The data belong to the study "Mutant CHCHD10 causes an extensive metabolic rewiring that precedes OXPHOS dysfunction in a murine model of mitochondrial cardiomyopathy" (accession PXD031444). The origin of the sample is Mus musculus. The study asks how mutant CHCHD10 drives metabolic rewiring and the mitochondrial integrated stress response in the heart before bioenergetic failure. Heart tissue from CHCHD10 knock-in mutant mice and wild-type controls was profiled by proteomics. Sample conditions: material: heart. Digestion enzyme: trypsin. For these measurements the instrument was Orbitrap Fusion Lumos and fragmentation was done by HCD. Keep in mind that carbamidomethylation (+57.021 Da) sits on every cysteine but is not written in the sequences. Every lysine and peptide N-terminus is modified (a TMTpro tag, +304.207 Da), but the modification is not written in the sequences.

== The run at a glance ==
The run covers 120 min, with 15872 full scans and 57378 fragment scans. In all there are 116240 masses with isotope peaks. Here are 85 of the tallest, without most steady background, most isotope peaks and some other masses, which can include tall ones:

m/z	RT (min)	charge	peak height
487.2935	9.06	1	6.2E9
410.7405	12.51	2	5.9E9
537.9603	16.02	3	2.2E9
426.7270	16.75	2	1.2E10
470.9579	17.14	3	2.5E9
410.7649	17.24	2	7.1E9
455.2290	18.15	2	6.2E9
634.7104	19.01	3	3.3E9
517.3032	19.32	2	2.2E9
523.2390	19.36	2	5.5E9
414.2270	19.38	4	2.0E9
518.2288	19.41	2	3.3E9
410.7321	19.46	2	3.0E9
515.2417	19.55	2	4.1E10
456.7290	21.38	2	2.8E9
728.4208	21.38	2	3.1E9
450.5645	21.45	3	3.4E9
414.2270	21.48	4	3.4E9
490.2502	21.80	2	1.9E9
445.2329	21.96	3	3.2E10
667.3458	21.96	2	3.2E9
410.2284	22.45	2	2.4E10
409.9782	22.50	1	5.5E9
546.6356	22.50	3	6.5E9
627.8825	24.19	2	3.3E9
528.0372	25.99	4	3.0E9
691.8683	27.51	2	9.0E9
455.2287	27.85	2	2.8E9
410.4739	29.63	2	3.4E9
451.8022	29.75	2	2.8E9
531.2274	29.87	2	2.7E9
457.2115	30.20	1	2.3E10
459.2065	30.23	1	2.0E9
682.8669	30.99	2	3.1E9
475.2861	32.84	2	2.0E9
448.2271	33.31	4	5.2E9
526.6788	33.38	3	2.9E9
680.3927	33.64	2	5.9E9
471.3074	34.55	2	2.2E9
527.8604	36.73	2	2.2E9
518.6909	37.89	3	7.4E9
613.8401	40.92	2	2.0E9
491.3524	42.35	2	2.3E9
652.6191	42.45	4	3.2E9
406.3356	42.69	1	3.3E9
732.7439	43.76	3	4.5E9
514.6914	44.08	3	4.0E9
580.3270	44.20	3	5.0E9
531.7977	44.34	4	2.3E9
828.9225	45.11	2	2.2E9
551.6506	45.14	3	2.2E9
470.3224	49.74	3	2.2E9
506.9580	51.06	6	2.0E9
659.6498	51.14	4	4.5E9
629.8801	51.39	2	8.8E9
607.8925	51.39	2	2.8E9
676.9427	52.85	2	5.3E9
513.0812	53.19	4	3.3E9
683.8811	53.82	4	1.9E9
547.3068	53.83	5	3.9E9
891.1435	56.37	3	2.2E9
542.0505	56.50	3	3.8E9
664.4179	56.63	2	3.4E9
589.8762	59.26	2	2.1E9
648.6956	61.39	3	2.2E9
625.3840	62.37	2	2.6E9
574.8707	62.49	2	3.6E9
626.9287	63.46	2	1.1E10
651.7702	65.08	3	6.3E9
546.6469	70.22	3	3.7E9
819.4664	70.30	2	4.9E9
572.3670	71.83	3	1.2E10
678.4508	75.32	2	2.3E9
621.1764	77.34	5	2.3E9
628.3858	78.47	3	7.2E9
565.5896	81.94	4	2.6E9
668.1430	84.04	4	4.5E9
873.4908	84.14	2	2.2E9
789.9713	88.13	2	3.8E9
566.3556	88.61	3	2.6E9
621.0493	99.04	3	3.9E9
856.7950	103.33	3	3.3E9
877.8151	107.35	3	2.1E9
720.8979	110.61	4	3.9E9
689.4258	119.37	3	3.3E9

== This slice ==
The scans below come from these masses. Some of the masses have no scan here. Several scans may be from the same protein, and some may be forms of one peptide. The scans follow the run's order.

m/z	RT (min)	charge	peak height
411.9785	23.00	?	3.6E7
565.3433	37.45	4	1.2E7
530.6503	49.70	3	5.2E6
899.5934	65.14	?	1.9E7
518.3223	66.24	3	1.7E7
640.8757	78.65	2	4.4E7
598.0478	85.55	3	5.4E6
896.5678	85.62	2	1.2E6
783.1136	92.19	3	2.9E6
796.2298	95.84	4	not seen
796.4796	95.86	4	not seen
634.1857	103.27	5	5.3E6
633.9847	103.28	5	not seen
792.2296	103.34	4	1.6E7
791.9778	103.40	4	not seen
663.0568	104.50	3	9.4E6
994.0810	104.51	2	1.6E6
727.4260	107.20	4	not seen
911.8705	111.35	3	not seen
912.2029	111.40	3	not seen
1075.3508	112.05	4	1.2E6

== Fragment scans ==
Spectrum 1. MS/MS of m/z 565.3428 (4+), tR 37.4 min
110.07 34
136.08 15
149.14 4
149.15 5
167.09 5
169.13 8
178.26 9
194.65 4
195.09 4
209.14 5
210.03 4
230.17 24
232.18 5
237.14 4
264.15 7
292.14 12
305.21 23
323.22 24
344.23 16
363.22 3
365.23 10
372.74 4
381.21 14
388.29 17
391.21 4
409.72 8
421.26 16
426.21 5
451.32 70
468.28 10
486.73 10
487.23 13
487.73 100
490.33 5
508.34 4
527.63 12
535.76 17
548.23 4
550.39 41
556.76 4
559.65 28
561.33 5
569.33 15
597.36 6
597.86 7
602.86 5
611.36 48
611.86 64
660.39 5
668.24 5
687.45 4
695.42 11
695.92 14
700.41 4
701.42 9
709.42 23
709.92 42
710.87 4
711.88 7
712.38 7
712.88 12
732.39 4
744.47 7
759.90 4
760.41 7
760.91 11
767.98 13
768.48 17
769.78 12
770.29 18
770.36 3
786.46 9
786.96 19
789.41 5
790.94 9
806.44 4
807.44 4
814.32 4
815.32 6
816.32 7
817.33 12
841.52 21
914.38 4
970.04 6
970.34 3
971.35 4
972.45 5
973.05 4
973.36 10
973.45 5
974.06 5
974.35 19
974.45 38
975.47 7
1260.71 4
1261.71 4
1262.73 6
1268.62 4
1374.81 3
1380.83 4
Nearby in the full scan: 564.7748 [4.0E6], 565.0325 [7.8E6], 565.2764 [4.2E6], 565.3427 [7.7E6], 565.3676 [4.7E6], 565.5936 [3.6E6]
Top candidate: YTYGKPVPGHVK
Probability correct: 99%
Protein: Murinoglobulin-1 (Mug1, P28665)
Peak identities:
451.32 y1
611.86 b5^2 M+1
611.36 b5^2
550.39 y2
110.07 imm. H
709.42 b7^2
305.21 intact tag
841.52 y5
421.26 y5^2
344.23 y3^2
569.33 b2
136.08 imm. Y
292.14 internal PGH
468.28 b1
786.46 b9^2
744.47 y4
789.41 b4
687.45 y3
732.39 b3
391.21 internal VPGH
372.74 y4^2

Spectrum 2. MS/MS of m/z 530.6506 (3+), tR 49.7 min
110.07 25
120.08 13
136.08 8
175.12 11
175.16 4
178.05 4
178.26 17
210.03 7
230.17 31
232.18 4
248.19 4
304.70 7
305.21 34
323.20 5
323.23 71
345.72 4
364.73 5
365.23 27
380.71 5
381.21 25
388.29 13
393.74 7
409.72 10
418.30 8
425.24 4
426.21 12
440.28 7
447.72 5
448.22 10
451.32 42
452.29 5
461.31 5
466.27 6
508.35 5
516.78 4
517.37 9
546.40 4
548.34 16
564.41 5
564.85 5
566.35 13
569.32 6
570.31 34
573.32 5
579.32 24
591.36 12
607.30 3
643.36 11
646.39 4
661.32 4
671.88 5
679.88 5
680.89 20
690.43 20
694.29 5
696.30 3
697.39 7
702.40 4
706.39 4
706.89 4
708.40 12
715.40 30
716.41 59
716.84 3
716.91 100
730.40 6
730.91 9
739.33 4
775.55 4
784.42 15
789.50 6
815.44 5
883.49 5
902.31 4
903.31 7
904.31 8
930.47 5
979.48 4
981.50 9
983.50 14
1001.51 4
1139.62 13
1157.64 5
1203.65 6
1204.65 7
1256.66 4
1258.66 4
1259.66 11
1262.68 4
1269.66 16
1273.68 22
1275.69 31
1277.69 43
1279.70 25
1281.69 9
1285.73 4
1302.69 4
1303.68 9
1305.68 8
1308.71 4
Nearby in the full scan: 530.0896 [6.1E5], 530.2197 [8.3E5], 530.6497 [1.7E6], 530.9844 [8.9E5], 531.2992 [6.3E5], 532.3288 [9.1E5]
Top candidate: FRVVSMDK
Probability correct: 99%
Protein: Murinoglobulin-1 (Mug1, P28665) (or a close relative)
Peak identities:
451.32 y1
305.21 intact tag
570.31 b7^2
690.43 b3-NH3
548.34 y2-H2O
784.42 y4
1139.62 b7
566.35 y2
120.08 imm. F
591.36 b2-NH3
304.70 b2^2
697.39 y3
789.50 b4-NH3
452.29 b1
883.49 y5
345.72 b3-NH3^2

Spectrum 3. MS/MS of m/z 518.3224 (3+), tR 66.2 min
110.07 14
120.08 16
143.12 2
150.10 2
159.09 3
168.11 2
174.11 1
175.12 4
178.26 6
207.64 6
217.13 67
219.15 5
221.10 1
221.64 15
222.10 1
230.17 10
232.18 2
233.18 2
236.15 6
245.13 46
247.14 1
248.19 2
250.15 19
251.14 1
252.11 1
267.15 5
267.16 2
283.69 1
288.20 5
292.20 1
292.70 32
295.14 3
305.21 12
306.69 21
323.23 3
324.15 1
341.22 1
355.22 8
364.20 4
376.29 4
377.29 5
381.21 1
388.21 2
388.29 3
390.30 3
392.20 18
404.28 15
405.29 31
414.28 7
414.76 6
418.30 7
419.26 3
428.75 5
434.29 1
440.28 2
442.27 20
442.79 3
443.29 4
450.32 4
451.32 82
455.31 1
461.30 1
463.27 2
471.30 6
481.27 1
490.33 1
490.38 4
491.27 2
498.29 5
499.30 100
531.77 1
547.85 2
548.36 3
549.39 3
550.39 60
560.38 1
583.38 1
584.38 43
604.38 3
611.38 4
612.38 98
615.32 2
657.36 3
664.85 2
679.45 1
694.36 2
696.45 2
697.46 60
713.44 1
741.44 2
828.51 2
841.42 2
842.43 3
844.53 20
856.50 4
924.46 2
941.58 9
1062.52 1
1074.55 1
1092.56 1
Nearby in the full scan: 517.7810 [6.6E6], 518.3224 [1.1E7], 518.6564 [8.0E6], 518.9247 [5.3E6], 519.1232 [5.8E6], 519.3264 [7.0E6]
Top candidate: HGIPFFVK
Probability correct: 99%
Protein: Murinoglobulin-1 (Mug1, P28665) (or a close relative)
Peak identities:
499.30 b2
612.38 b3
451.32 y1
217.13 internal PF-CO
550.39 y2
697.46 y3
245.13 internal PF
584.38 a3
306.69 b3^2
442.27 b1
844.53 y4
250.15 b2^2
392.20 internal PFF
120.08 imm. F
221.64 b1^2
110.07 imm. H
305.21 intact tag
941.58 y5
355.22 b4^2
414.28 a1
471.30 y5^2
219.15 internal FV-CO
428.75 b5^2
267.15 internal FF-CO
856.50 b5
295.14 internal FF
828.51 a5
491.27 internal PFFV
247.14 internal FV
434.29 y1-NH3
679.45 y3-H2O

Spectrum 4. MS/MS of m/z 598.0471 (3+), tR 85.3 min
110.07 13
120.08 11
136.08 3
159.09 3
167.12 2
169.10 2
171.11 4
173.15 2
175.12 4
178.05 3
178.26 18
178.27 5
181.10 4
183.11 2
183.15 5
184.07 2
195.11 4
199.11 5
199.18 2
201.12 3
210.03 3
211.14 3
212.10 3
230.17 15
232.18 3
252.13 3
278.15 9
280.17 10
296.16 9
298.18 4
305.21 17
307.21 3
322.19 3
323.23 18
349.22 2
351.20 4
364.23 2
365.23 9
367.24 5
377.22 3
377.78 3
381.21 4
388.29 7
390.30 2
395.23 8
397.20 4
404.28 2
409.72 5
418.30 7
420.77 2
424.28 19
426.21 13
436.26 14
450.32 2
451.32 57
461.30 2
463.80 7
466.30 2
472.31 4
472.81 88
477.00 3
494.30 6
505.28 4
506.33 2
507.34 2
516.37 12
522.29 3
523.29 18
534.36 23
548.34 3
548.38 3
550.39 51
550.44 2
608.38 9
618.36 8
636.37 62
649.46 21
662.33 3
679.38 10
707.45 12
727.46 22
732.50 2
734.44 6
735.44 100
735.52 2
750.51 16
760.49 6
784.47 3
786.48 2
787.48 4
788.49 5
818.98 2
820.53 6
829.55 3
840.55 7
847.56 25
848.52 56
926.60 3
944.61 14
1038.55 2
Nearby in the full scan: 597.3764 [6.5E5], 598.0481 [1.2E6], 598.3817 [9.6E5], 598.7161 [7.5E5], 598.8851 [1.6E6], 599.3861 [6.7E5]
Top candidate: MSLVLPPTVVK
Probability correct: 99%
Protein: Murinoglobulin-1 (Mug1, P28665) (or a close relative)
Peak identities:
735.44 b4
472.81 y6^2
636.37 b3
451.32 y1
848.52 b5
550.39 y2
847.56 y5
649.46 y3
424.28 y5^2
523.29 b2
305.21 intact tag
750.51 y4
436.26 b1
944.61 y6
707.45 a4
280.17 internal PTV-H2O
278.15 internal PPT-H2O
296.16 internal PPT
608.38 a3
395.23 internal PPTV
618.36 b3-H2O
463.80 y6-H2O^2
494.30 internal PPTVV
820.53 a5
199.11 internal PT
183.15 internal LP-CO
298.18 internal PTV
195.11 internal PP
505.28 b2-H2O
181.10 internal PT-H2O
171.11 internal PT-CO
829.55 y5-H2O
201.12 internal SL
926.60 y6-H2O
211.14 internal LP
183.11 internal SL-H2O
167.12 internal PP-CO
732.50 y4-H2O

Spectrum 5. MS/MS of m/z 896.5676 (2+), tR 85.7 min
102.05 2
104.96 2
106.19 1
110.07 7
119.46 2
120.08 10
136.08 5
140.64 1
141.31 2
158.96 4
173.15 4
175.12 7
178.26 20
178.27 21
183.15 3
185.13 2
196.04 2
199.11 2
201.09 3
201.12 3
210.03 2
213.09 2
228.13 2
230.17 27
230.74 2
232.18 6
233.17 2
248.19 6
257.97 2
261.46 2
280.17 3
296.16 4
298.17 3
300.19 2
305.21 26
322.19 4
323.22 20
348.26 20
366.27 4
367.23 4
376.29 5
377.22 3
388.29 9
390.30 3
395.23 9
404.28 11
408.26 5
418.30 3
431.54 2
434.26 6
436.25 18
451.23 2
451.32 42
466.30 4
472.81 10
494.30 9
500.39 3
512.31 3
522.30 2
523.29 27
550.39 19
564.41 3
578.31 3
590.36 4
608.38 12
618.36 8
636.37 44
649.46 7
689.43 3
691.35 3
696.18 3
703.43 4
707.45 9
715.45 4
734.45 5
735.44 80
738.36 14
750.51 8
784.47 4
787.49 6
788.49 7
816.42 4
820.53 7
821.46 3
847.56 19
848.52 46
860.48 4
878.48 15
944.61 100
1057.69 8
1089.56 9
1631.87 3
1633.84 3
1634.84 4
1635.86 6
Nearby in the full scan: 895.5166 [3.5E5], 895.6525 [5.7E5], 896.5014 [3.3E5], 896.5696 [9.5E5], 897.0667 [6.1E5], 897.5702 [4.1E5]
Same neutral mass as scan 4, in a different charge state and at about the same time. The peaks in common include that scan's b5, y1, y2, y3, y4, y5, y6 and y6^2.
Top candidate: MSLVLPPTVVK
Probability correct: 99%
Protein: Murinoglobulin-1 (Mug1, P28665) (or a close relative)
Peak identities:
944.61 y6
735.44 b4
848.52 b5
636.37 b3
451.32 y1
523.29 b2
305.21 intact tag
550.39 y2
847.56 y5
436.25 b1
608.38 a3
472.81 y6^2
707.45 a4
395.23 internal PPTV
494.30 internal PPTVV
750.51 y4
618.36 b3-H2O
1057.69 y7
820.53 a5
649.46 y3
408.26 a1
296.16 internal PPT
201.12 internal SL
300.19 internal SLV
199.11 internal PT

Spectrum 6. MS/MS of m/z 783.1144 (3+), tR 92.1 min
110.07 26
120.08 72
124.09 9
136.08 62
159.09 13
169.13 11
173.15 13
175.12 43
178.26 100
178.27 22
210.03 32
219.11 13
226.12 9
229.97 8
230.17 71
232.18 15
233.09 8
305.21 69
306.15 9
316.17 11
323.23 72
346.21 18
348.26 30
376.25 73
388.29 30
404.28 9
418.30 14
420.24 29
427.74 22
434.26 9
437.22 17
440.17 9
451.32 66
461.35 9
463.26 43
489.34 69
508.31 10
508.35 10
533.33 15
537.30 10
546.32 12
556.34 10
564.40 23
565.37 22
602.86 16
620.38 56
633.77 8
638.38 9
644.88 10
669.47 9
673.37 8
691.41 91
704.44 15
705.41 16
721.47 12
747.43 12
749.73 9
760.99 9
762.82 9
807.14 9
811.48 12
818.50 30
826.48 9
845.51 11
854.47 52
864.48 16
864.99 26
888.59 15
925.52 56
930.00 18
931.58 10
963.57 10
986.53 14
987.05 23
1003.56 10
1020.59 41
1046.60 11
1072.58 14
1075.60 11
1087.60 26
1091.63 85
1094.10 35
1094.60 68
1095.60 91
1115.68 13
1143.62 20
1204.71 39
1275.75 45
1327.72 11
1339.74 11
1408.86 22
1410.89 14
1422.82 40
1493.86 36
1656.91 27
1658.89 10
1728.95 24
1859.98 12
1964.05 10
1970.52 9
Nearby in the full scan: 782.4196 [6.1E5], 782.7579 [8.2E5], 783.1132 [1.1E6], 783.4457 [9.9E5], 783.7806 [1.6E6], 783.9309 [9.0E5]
Top candidate: ALMAYAFALAGNQNKR
Probability correct: 99%
Protein: Murinoglobulin-1 (Mug1, P28665)
Peak identities:
691.41 b4
1091.63 y7
376.25 b1
120.08 imm. F
305.21 intact tag
489.34 b2
136.08 imm. Y
925.52 b6
620.38 b3
854.47 b5
1275.75 y9
175.12 y1
1020.59 y6
1422.82 y10
1204.71 y8
1493.86 y11
348.26 a1
1656.91 y12
864.99 y13^2 M+1
1143.62 b8
930.00 y14^2
602.86 y8^2
864.48 y13^2
704.44 y3-NH3
1072.58 b7
986.53 y15^2
219.11 internal AF
546.32 y7^2
747.43 y11^2
721.47 y3
316.17 internal LMA
1003.56 y6-NH3
963.57 y5
826.48 a5
638.38 y9^2
306.15 internal AYA
461.35 a2

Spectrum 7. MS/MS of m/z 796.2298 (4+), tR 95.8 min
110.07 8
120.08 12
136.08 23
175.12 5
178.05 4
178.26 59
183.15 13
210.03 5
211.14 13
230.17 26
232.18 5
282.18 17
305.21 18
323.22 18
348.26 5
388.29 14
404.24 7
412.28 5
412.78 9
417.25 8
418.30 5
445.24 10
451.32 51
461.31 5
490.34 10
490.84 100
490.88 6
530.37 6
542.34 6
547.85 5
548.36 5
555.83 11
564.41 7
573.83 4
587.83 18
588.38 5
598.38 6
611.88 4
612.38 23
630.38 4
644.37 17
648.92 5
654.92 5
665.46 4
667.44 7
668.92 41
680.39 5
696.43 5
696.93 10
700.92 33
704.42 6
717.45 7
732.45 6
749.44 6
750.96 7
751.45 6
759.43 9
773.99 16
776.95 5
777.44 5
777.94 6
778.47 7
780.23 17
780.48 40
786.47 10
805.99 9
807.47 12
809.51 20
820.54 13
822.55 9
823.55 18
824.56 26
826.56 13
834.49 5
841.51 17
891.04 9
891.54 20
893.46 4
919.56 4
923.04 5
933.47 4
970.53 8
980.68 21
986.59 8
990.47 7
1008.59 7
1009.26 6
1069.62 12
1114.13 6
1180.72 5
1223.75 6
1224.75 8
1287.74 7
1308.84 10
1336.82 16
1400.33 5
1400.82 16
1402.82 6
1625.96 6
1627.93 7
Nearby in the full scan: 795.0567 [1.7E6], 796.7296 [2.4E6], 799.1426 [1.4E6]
Top candidate: M(ox)LRPLNELLPLAYIEDPKK
Probability correct: 99%
Protein: Murinoglobulin-1 (Mug1, P28665)
Peak identities:
490.84 y3^2
451.32 y1
780.48 p-CH4SO^4 M+1
700.92 b9^2
136.08 imm. Y
980.68 y3
891.54 y10^2
305.21 intact tag
587.83 b7^2
644.37 b8^2
282.18 internal PLA
780.23 p-CH4SO^4
841.51 b12^2
1400.82 b9
1336.82 b9-CH4SO
786.47 y8^2
445.24 internal PLAY
805.99 b11^2
1224.75 y5
750.96 y7^2
1287.74 b8
1223.75 b8-CH4SO
749.44 b10^2
704.42 b3-NH3
834.49 y9-NH3^2
923.04 b13^2
548.36 y4^2

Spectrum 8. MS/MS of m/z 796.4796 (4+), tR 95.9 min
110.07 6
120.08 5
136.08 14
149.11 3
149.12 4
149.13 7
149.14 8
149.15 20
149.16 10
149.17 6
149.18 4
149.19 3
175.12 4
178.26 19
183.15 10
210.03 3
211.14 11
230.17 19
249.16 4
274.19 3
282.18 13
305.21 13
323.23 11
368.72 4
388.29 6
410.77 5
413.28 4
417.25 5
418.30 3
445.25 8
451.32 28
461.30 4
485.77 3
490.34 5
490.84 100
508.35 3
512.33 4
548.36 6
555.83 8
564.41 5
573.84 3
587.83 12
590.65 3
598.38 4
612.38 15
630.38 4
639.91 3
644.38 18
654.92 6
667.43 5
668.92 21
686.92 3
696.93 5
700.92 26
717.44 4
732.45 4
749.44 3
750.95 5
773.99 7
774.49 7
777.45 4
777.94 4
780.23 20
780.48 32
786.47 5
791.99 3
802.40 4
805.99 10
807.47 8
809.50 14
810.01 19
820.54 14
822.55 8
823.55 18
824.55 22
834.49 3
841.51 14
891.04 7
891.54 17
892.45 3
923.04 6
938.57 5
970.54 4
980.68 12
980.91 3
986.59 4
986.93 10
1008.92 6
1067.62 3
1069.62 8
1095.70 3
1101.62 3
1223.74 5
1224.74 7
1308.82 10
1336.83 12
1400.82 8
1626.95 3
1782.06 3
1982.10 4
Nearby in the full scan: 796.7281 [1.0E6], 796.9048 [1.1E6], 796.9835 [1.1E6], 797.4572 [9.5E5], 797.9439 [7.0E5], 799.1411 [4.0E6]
Top candidate: M(ox)LRPLNELLPLAYIEDPKK selected as M+1
Probability correct: 95%
Protein: Murinoglobulin-1 (Mug1, P28665)
Peak identities:
490.84 y3^2
780.48 p-CH4SO^4 M+1
451.32 y1
700.92 b9^2
780.23 p-CH4SO^4
644.38 b8^2
891.54 y10^2
841.51 b12^2
136.08 imm. Y
305.21 intact tag
282.18 internal PLA
1336.83 b9-CH4SO
980.68 y3
587.83 b7^2
805.99 b11^2
1400.82 b9
445.25 internal PLAY
1224.74 y5
923.04 b13^2
548.36 y4^2
1223.74 b8-CH4SO
786.47 y8^2
750.95 y7^2
749.44 b10^2
1101.62 b16^2
1782.06 y10
1095.70 y4

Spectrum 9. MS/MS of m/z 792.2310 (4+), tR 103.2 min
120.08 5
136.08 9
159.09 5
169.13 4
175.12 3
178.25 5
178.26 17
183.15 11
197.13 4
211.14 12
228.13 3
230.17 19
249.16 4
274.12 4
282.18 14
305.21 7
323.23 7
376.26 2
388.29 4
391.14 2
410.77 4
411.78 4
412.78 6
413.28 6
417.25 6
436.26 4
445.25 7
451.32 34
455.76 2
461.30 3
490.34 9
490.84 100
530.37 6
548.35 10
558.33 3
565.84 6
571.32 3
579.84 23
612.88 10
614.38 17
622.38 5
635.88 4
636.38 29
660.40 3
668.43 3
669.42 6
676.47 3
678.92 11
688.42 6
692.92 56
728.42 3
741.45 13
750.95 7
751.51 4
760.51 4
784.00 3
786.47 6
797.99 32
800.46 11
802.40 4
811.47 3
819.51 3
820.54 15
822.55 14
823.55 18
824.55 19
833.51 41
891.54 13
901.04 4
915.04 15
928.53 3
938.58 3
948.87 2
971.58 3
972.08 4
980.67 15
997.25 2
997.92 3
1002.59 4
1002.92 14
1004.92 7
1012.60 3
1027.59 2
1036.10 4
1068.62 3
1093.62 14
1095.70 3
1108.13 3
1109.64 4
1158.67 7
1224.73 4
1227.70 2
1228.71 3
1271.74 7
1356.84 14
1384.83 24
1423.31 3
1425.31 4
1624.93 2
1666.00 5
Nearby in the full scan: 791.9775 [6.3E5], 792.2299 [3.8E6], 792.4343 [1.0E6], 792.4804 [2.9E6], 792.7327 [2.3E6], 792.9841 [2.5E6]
Relative to scan 7, the neutral mass is about 16.00 Da lighter. Shared peaks include that scan's y1, y3, y3^2, y4^2, y7^2, y8^2 and y10^2. Moved by the same mass, divided by the ion's charge: scan 7's b7^2 to 579.84, b8 to 1271.74, b8^2 to 636.38, b9 to 1384.83, b9^2 to 692.92.
Top candidate: MLRPLNELLPLAYIEDPKK
Probability correct: 99%
Protein: Murinoglobulin-1 (Mug1, P28665)
Peak identities:
490.84 y3^2
692.92 b9^2
833.51 b12^2
451.32 y1
797.99 b11^2
636.38 b8^2
1384.83 b9
579.84 b7^2
980.67 y3
915.04 b13^2
1356.84 a9
282.18 internal PLA
1093.62 b16^2
741.45 b10^2
891.54 y10^2
211.14 internal PL
183.15 internal PL-CO
548.35 y4^2
612.88 y5^2
136.08 imm. Y
750.95 y7^2
445.25 internal PLAY
305.21 intact tag
1271.74 b8
1158.67 b7
786.47 y8^2
669.42 y6^2
530.37 internal PK
688.42 b3-NH3
1666.00 b12
972.08 b14^2 M+1
436.26 b1
1036.10 b15^2
228.13 internal LN
571.32 b7-NH3^2
558.33 internal PLAYI
1095.70 y4
1012.60 b6-NH3
971.58 b14^2
1027.59 b15-NH3^2

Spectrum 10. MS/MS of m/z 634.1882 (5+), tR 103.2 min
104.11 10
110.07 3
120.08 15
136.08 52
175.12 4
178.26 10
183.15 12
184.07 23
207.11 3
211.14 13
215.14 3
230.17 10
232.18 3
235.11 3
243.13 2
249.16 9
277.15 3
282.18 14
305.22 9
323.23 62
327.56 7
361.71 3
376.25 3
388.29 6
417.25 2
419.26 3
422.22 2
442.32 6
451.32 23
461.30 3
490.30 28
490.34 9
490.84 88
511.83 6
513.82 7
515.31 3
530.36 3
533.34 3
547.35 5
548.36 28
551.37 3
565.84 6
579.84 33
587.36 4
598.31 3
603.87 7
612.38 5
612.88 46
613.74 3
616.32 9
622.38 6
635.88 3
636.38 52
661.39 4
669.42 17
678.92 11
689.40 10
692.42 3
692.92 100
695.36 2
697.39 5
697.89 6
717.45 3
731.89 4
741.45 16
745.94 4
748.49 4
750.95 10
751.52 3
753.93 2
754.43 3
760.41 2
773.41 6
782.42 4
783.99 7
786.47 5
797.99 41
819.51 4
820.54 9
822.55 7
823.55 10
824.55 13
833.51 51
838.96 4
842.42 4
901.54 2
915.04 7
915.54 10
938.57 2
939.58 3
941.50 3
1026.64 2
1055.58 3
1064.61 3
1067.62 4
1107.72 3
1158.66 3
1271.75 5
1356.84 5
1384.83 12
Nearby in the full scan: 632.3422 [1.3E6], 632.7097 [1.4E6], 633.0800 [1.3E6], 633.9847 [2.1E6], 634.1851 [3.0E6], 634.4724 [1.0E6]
Top candidate: MLRPLNELLPLAYIEDPKK selected as M+1
Probability correct: 99%
Protein: Murinoglobulin-1 (Mug1, P28665)
Peak identities:
692.92 b9^2
490.84 y3^2
636.38 b8^2
136.08 imm. Y
833.51 b12^2
612.88 y5^2
797.99 b11^2
579.84 b7^2
548.36 y4^2
451.32 y1
669.42 y6^2
741.45 b10^2
282.18 internal PLA
211.14 internal PL
183.15 internal PL-CO
1384.83 b9
750.95 y7^2
915.54 b13^2 M+1
249.16 internal YI-CO
305.22 intact tag
603.87 y5-H2O^2
327.56 y3^3
915.04 b13^2
442.32 y2^2
1356.84 a9
786.47 y8^2
1271.75 b8
277.15 internal YI
235.11 internal AY
1158.66 b7
515.31 b6^2
215.14 internal EL-CO
530.36 internal PK
207.11 internal AY-CO
243.13 internal EL

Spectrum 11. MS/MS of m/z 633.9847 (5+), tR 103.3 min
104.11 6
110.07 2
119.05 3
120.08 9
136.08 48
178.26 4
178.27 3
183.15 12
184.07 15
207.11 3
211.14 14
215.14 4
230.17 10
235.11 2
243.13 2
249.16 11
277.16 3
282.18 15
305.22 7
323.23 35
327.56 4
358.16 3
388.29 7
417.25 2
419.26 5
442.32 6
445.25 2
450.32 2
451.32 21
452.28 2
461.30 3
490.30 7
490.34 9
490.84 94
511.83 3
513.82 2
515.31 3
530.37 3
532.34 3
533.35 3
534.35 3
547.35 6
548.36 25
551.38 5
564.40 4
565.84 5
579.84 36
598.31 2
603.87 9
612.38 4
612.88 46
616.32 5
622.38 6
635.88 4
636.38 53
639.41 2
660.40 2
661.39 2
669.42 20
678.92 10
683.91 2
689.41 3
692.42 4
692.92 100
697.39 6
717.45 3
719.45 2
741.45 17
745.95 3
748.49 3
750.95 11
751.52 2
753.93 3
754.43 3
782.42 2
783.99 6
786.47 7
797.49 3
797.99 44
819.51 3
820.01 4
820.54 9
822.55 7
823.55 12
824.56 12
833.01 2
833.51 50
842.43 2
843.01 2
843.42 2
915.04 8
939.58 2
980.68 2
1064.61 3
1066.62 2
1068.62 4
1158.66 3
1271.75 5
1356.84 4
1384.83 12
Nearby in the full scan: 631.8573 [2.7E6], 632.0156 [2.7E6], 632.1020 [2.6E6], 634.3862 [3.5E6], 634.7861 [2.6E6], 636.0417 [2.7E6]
The same neutral mass as scan 9, at another charge and at about the same time. The peaks in common include scan 9's y1, y3, y3^2, y4^2, y5^2, y6^2, y7^2 and y8^2.
Top candidate: MLRPLNELLPLAYIEDPKK
Probability correct: 99%
Protein: Murinoglobulin-1 (Mug1, P28665)
Peak identities:
692.92 b9^2
490.84 y3^2
636.38 b8^2
833.51 b12^2
136.08 imm. Y
612.88 y5^2
797.99 b11^2
579.84 b7^2
548.36 y4^2
451.32 y1
669.42 y6^2
741.45 b10^2
282.18 internal PLA
211.14 internal PL
1384.83 b9
183.15 internal PL-CO
750.95 y7^2
249.16 internal YI-CO
603.87 y5-H2O^2
915.04 b13^2
786.47 y8^2
305.22 intact tag
442.32 y2^2
1271.75 b8
327.56 y3^3
1356.84 a9
215.14 internal EL-CO
515.31 b6^2
358.16 internal IED
277.16 internal YI
207.11 internal AY-CO
1158.66 b7
980.68 y3
683.91 b9-H2O^2
235.11 internal AY
445.25 internal PLAY
243.13 internal EL
843.01 y9^2

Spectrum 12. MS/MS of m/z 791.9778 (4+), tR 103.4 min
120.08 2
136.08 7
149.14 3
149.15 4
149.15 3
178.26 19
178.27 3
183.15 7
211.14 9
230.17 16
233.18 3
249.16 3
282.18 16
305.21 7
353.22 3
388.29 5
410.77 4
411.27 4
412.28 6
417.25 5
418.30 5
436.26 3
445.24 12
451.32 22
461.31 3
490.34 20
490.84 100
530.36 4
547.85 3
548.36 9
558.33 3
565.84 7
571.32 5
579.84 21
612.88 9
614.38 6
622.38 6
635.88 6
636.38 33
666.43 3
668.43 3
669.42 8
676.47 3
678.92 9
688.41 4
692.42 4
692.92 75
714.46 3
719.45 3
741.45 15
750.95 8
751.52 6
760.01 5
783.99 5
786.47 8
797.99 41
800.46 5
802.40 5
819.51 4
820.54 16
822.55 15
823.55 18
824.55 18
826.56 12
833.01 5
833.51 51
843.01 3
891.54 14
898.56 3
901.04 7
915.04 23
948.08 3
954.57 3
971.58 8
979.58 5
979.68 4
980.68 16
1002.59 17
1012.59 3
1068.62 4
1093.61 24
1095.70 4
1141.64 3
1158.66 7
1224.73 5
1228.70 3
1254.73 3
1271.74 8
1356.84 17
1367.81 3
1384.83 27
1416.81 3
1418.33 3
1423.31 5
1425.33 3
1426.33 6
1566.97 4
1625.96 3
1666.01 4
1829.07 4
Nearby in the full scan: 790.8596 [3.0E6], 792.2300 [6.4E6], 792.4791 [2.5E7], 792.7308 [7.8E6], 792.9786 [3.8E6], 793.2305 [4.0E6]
Top candidate: MLRPLN(-nh3)ELLP(ox)LAYIEDPKK
Probability correct: 40%
Protein: Murinoglobulin-1 (Mug1, P28665), if the peptide is right
Peak identities:
490.84 y3^2
451.32 y1
980.68 y3
548.36 y4^2
612.88 y5^2
786.47 y8^2
669.42 y6^2
750.95 y7^2
136.08 imm. Y
305.21 intact tag
571.32 b7^2
688.41 b3-NH3
1095.70 y4
436.26 b1
1367.81 b9
1141.64 b7
843.01 y9^2
353.22 b3^2
898.56 b5-NH3
1012.59 b6
1254.73 b8

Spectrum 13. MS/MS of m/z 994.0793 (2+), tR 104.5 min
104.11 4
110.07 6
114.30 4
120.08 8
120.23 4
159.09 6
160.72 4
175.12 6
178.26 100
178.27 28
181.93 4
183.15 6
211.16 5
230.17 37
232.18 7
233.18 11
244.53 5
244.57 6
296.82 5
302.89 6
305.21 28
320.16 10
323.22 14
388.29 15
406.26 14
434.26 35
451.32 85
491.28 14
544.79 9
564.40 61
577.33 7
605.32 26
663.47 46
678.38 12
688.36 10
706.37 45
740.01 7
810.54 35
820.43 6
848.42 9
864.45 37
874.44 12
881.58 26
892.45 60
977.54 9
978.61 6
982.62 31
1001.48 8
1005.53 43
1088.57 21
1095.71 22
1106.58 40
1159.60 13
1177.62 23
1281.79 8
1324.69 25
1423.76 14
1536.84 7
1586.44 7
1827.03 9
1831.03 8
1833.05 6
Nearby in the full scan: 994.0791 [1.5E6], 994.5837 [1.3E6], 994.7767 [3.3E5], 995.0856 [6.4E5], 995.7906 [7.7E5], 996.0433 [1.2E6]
Top candidate: EGNTWLTAFVLK
Probability correct: 99%
Protein: Murinoglobulin-1 (Mug1, P28665) (or a close relative)
Peak identities:
451.32 y1
564.40 y2
892.45 b5
663.47 y3
706.37 b4
1005.53 b6
1106.58 b7
864.45 a5
810.54 y4
434.26 b1
982.62 y6
305.21 intact tag
881.58 y5
605.32 b3
1324.69 b9
1177.62 b8
1095.71 y7
1088.57 b7-H2O
1423.76 b10
491.28 b2
406.26 a1
1159.60 b8-H2O
874.44 b5-H2O
678.38 a4
688.36 b4-H2O
320.16 internal TAF
977.54 a6
120.08 imm. F
1281.79 y8
577.33 a3
1536.84 b11
159.09 imm. W

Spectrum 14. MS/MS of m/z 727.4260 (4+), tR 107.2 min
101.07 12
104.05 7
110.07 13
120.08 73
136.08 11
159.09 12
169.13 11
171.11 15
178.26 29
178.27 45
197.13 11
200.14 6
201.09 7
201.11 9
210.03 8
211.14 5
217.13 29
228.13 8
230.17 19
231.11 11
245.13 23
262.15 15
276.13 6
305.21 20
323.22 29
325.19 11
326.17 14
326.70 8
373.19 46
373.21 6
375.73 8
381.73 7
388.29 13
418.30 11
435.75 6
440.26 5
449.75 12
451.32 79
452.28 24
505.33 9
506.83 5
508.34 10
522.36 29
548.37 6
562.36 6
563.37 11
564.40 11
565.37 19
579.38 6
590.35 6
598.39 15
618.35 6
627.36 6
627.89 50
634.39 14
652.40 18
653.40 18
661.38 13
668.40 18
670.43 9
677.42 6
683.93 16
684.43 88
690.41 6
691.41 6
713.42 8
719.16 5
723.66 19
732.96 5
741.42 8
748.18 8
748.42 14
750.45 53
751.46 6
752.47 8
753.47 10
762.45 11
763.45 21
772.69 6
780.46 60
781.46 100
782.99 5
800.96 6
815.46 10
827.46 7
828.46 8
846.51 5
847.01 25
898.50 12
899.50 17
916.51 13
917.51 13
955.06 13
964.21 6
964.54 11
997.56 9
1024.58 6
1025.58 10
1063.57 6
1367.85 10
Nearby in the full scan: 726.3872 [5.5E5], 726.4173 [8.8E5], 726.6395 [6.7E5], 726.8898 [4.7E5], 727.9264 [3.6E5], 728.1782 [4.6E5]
Top candidate: GKFALEIPVEFSMVPMAK
Probability correct: 99%
Protein: Murinoglobulin-1 (Mug1, P28665)
Peak identities:
684.43 b7^2
451.32 y1
120.08 imm. F
750.45 y4
627.89 b6^2
522.36 y2
847.01 b10^2
305.21 intact tag
653.40 y3
326.17 internal PVE
955.06 b12-H2O^2
563.37 b5^2
1367.85 b7
505.33 y2-NH3
375.73 y4^2
104.05 imm. M
732.96 b8^2
506.83 b4^2

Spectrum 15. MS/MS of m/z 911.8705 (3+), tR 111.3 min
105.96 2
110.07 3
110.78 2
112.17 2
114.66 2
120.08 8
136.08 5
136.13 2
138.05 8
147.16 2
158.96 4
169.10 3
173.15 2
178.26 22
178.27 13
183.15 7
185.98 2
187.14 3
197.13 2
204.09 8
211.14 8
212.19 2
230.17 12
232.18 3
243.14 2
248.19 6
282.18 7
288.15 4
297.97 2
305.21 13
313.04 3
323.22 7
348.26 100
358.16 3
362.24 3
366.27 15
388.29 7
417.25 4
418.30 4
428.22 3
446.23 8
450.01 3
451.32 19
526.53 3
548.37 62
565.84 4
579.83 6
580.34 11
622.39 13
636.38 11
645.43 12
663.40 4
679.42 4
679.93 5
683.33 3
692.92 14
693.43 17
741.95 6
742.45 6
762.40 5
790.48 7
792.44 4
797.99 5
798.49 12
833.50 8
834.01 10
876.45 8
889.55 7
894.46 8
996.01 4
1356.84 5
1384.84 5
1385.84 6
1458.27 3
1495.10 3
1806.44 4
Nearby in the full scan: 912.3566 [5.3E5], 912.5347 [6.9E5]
Relative to scan 11, the neutral mass is about 432.30 Da lighter. The peaks in common include that scan's b7^2, b8^2, b9, b9^2, b11^2, b12^2 and y1. Shifted by that mass: scan 11's y3 to 548.37 (y2 here).
Top candidate: MLRPLNELLPLAYIEDPK
Probability correct: 99%
Protein: Murinoglobulin-1 (Mug1, P28665)
Peak identities:
548.37 y2
451.32 y1
693.43 b9^2 M+1
692.92 b9^2
305.21 intact tag
636.38 b8^2
834.01 b12^2 M+1
833.50 b12^2
282.18 internal PLA
579.83 b7^2
1385.84 b9 M+1
797.99 b11^2
1356.84 a9
1384.84 b9
136.08 imm. Y
792.44 y4
663.40 y3
358.16 internal IED

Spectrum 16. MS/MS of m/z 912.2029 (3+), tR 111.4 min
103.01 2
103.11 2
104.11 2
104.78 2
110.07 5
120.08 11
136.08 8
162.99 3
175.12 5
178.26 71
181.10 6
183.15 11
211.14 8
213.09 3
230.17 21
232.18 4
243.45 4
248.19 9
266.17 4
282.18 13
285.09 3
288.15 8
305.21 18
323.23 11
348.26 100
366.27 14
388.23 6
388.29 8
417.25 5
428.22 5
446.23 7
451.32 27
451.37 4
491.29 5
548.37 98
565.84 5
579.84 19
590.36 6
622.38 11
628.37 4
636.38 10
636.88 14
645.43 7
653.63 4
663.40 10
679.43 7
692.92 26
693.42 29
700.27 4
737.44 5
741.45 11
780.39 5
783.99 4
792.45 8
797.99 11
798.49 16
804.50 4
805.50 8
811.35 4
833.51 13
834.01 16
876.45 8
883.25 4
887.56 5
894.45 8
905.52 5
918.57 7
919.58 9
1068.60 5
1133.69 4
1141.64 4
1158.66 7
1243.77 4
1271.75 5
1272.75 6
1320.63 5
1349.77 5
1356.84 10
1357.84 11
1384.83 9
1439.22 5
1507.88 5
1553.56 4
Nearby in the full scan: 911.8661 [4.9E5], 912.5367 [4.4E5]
Top candidate: MLRPLNELLPLAYIEDPK selected as M+1
Probability correct: 99%
Protein: Murinoglobulin-1 (Mug1, P28665)
Peak identities:
548.37 y2
693.42 b9^2 M+1
451.32 y1
692.92 b9^2
579.84 b7^2
305.21 intact tag
798.49 b11^2 M+1
834.01 b12^2 M+1
636.88 b8^2 M+1
833.51 b12^2
282.18 internal PLA
741.45 b10^2
797.99 b11^2
1357.84 a9 M+1
636.38 b8^2
1356.84 a9
663.40 y3
1384.83 b9
136.08 imm. Y
792.45 y4
1158.66 b7
1272.75 b8 M+1
1271.75 b8
905.52 y5
1349.77 y9
1068.60 y6
266.17 y2-NH3^2
1141.64 b7-NH3

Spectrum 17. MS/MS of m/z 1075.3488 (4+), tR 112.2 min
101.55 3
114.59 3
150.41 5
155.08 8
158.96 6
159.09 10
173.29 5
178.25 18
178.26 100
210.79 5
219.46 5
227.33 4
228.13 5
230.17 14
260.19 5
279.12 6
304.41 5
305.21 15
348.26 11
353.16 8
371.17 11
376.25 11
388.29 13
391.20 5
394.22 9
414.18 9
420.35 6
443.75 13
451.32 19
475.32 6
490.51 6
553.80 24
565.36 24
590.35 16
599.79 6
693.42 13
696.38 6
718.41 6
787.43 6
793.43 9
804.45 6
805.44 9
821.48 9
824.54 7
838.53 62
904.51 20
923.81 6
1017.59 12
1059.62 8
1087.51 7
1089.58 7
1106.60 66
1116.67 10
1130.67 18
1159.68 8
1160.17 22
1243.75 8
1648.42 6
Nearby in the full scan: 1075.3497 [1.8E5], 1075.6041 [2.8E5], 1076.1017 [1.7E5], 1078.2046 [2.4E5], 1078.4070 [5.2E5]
Top candidate: AVDQSVLLLKPESELSPSWIYNLPGMQQNK selected as M+1
Probability correct: 65%
Could also be: AVDQSVLLLKPESELSPSWIYN(deam)LPGMQQNK (35%)
Protein: Murinoglobulin-1 (Mug1, P28665)
Peak identities, assuming the first:
1106.60 y7
838.53 b10^2
565.36 y2
553.80 y7^2
1160.17 b16^2 M+1
904.51 b6
451.32 y1
1130.67 b8
590.35 b3
305.21 intact tag
693.42 y3
1017.59 b7
376.25 b1
348.26 a1
371.17 internal PSW
159.09 imm. W
414.18 internal PGMQ
821.48 y4
805.44 b5
353.16 internal PSW-H2O
1059.62 b14^2
1159.68 b16^2
1243.75 b9
155.08 internal PG
1089.58 y7-NH3
787.43 b5-H2O
718.41 b4
475.32 b2
804.45 y4-NH3
228.13 internal NL
391.20 internal IYN

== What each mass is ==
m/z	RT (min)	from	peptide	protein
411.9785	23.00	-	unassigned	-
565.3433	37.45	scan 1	YTYGKPVPGHVK	Mug1
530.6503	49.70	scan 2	FRVVSMDK	Mug1 (or a close relative)
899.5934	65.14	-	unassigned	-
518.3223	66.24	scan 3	HGIPFFVK	Mug1 (or a close relative)
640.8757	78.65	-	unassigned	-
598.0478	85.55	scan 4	MSLVLPPTVVK	Mug1 (or a close relative)
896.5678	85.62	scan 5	MSLVLPPTVVK	Mug1 (or a close relative)
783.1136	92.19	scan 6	ALMAYAFALAGNQNKR	Mug1
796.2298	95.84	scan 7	M(ox)LRPLNELLPLAYIEDPKK	Mug1
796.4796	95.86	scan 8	M(ox)LRPLNELLPLAYIEDPKK selected as M+1	Mug1
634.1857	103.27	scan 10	MLRPLNELLPLAYIEDPKK selected as M+1	Mug1
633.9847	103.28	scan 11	MLRPLNELLPLAYIEDPKK	Mug1
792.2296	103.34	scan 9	MLRPLNELLPLAYIEDPKK	Mug1
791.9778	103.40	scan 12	MLRPLN(-nh3)ELLP(ox)LAYIEDPKK (only a guess)	Mug1, if the peptide is right
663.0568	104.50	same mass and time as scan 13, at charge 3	EGNTWLTAFVLK	Mug1 (or a close relative)
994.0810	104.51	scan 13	EGNTWLTAFVLK	Mug1 (or a close relative)
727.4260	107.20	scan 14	GKFALEIPVEFSMVPMAK	Mug1
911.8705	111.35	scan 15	MLRPLNELLPLAYIEDPK	Mug1
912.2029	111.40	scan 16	MLRPLNELLPLAYIEDPK selected as M+1	Mug1
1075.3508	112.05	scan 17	AVDQSVLLLKPESELSPSWIYNLPGMQQNK selected as M+1 (uncertain)	Mug1

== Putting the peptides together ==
- Scans 1, 2, 3, 4, 5, 6, 7, 8, 9, 10, 11, 13, 14, 15, 16 and 17: 10 peptides of Murinoglobulin-1 (Mug1, P28665). These scans cover residues 146-172, 254-265, 351-358, 514-531, 591-620, 933-943, 1038-1049 and 1150-1165 of its 1476 residues. 4 of the peptides could also come from a close relative. Scan 12 may belong here too.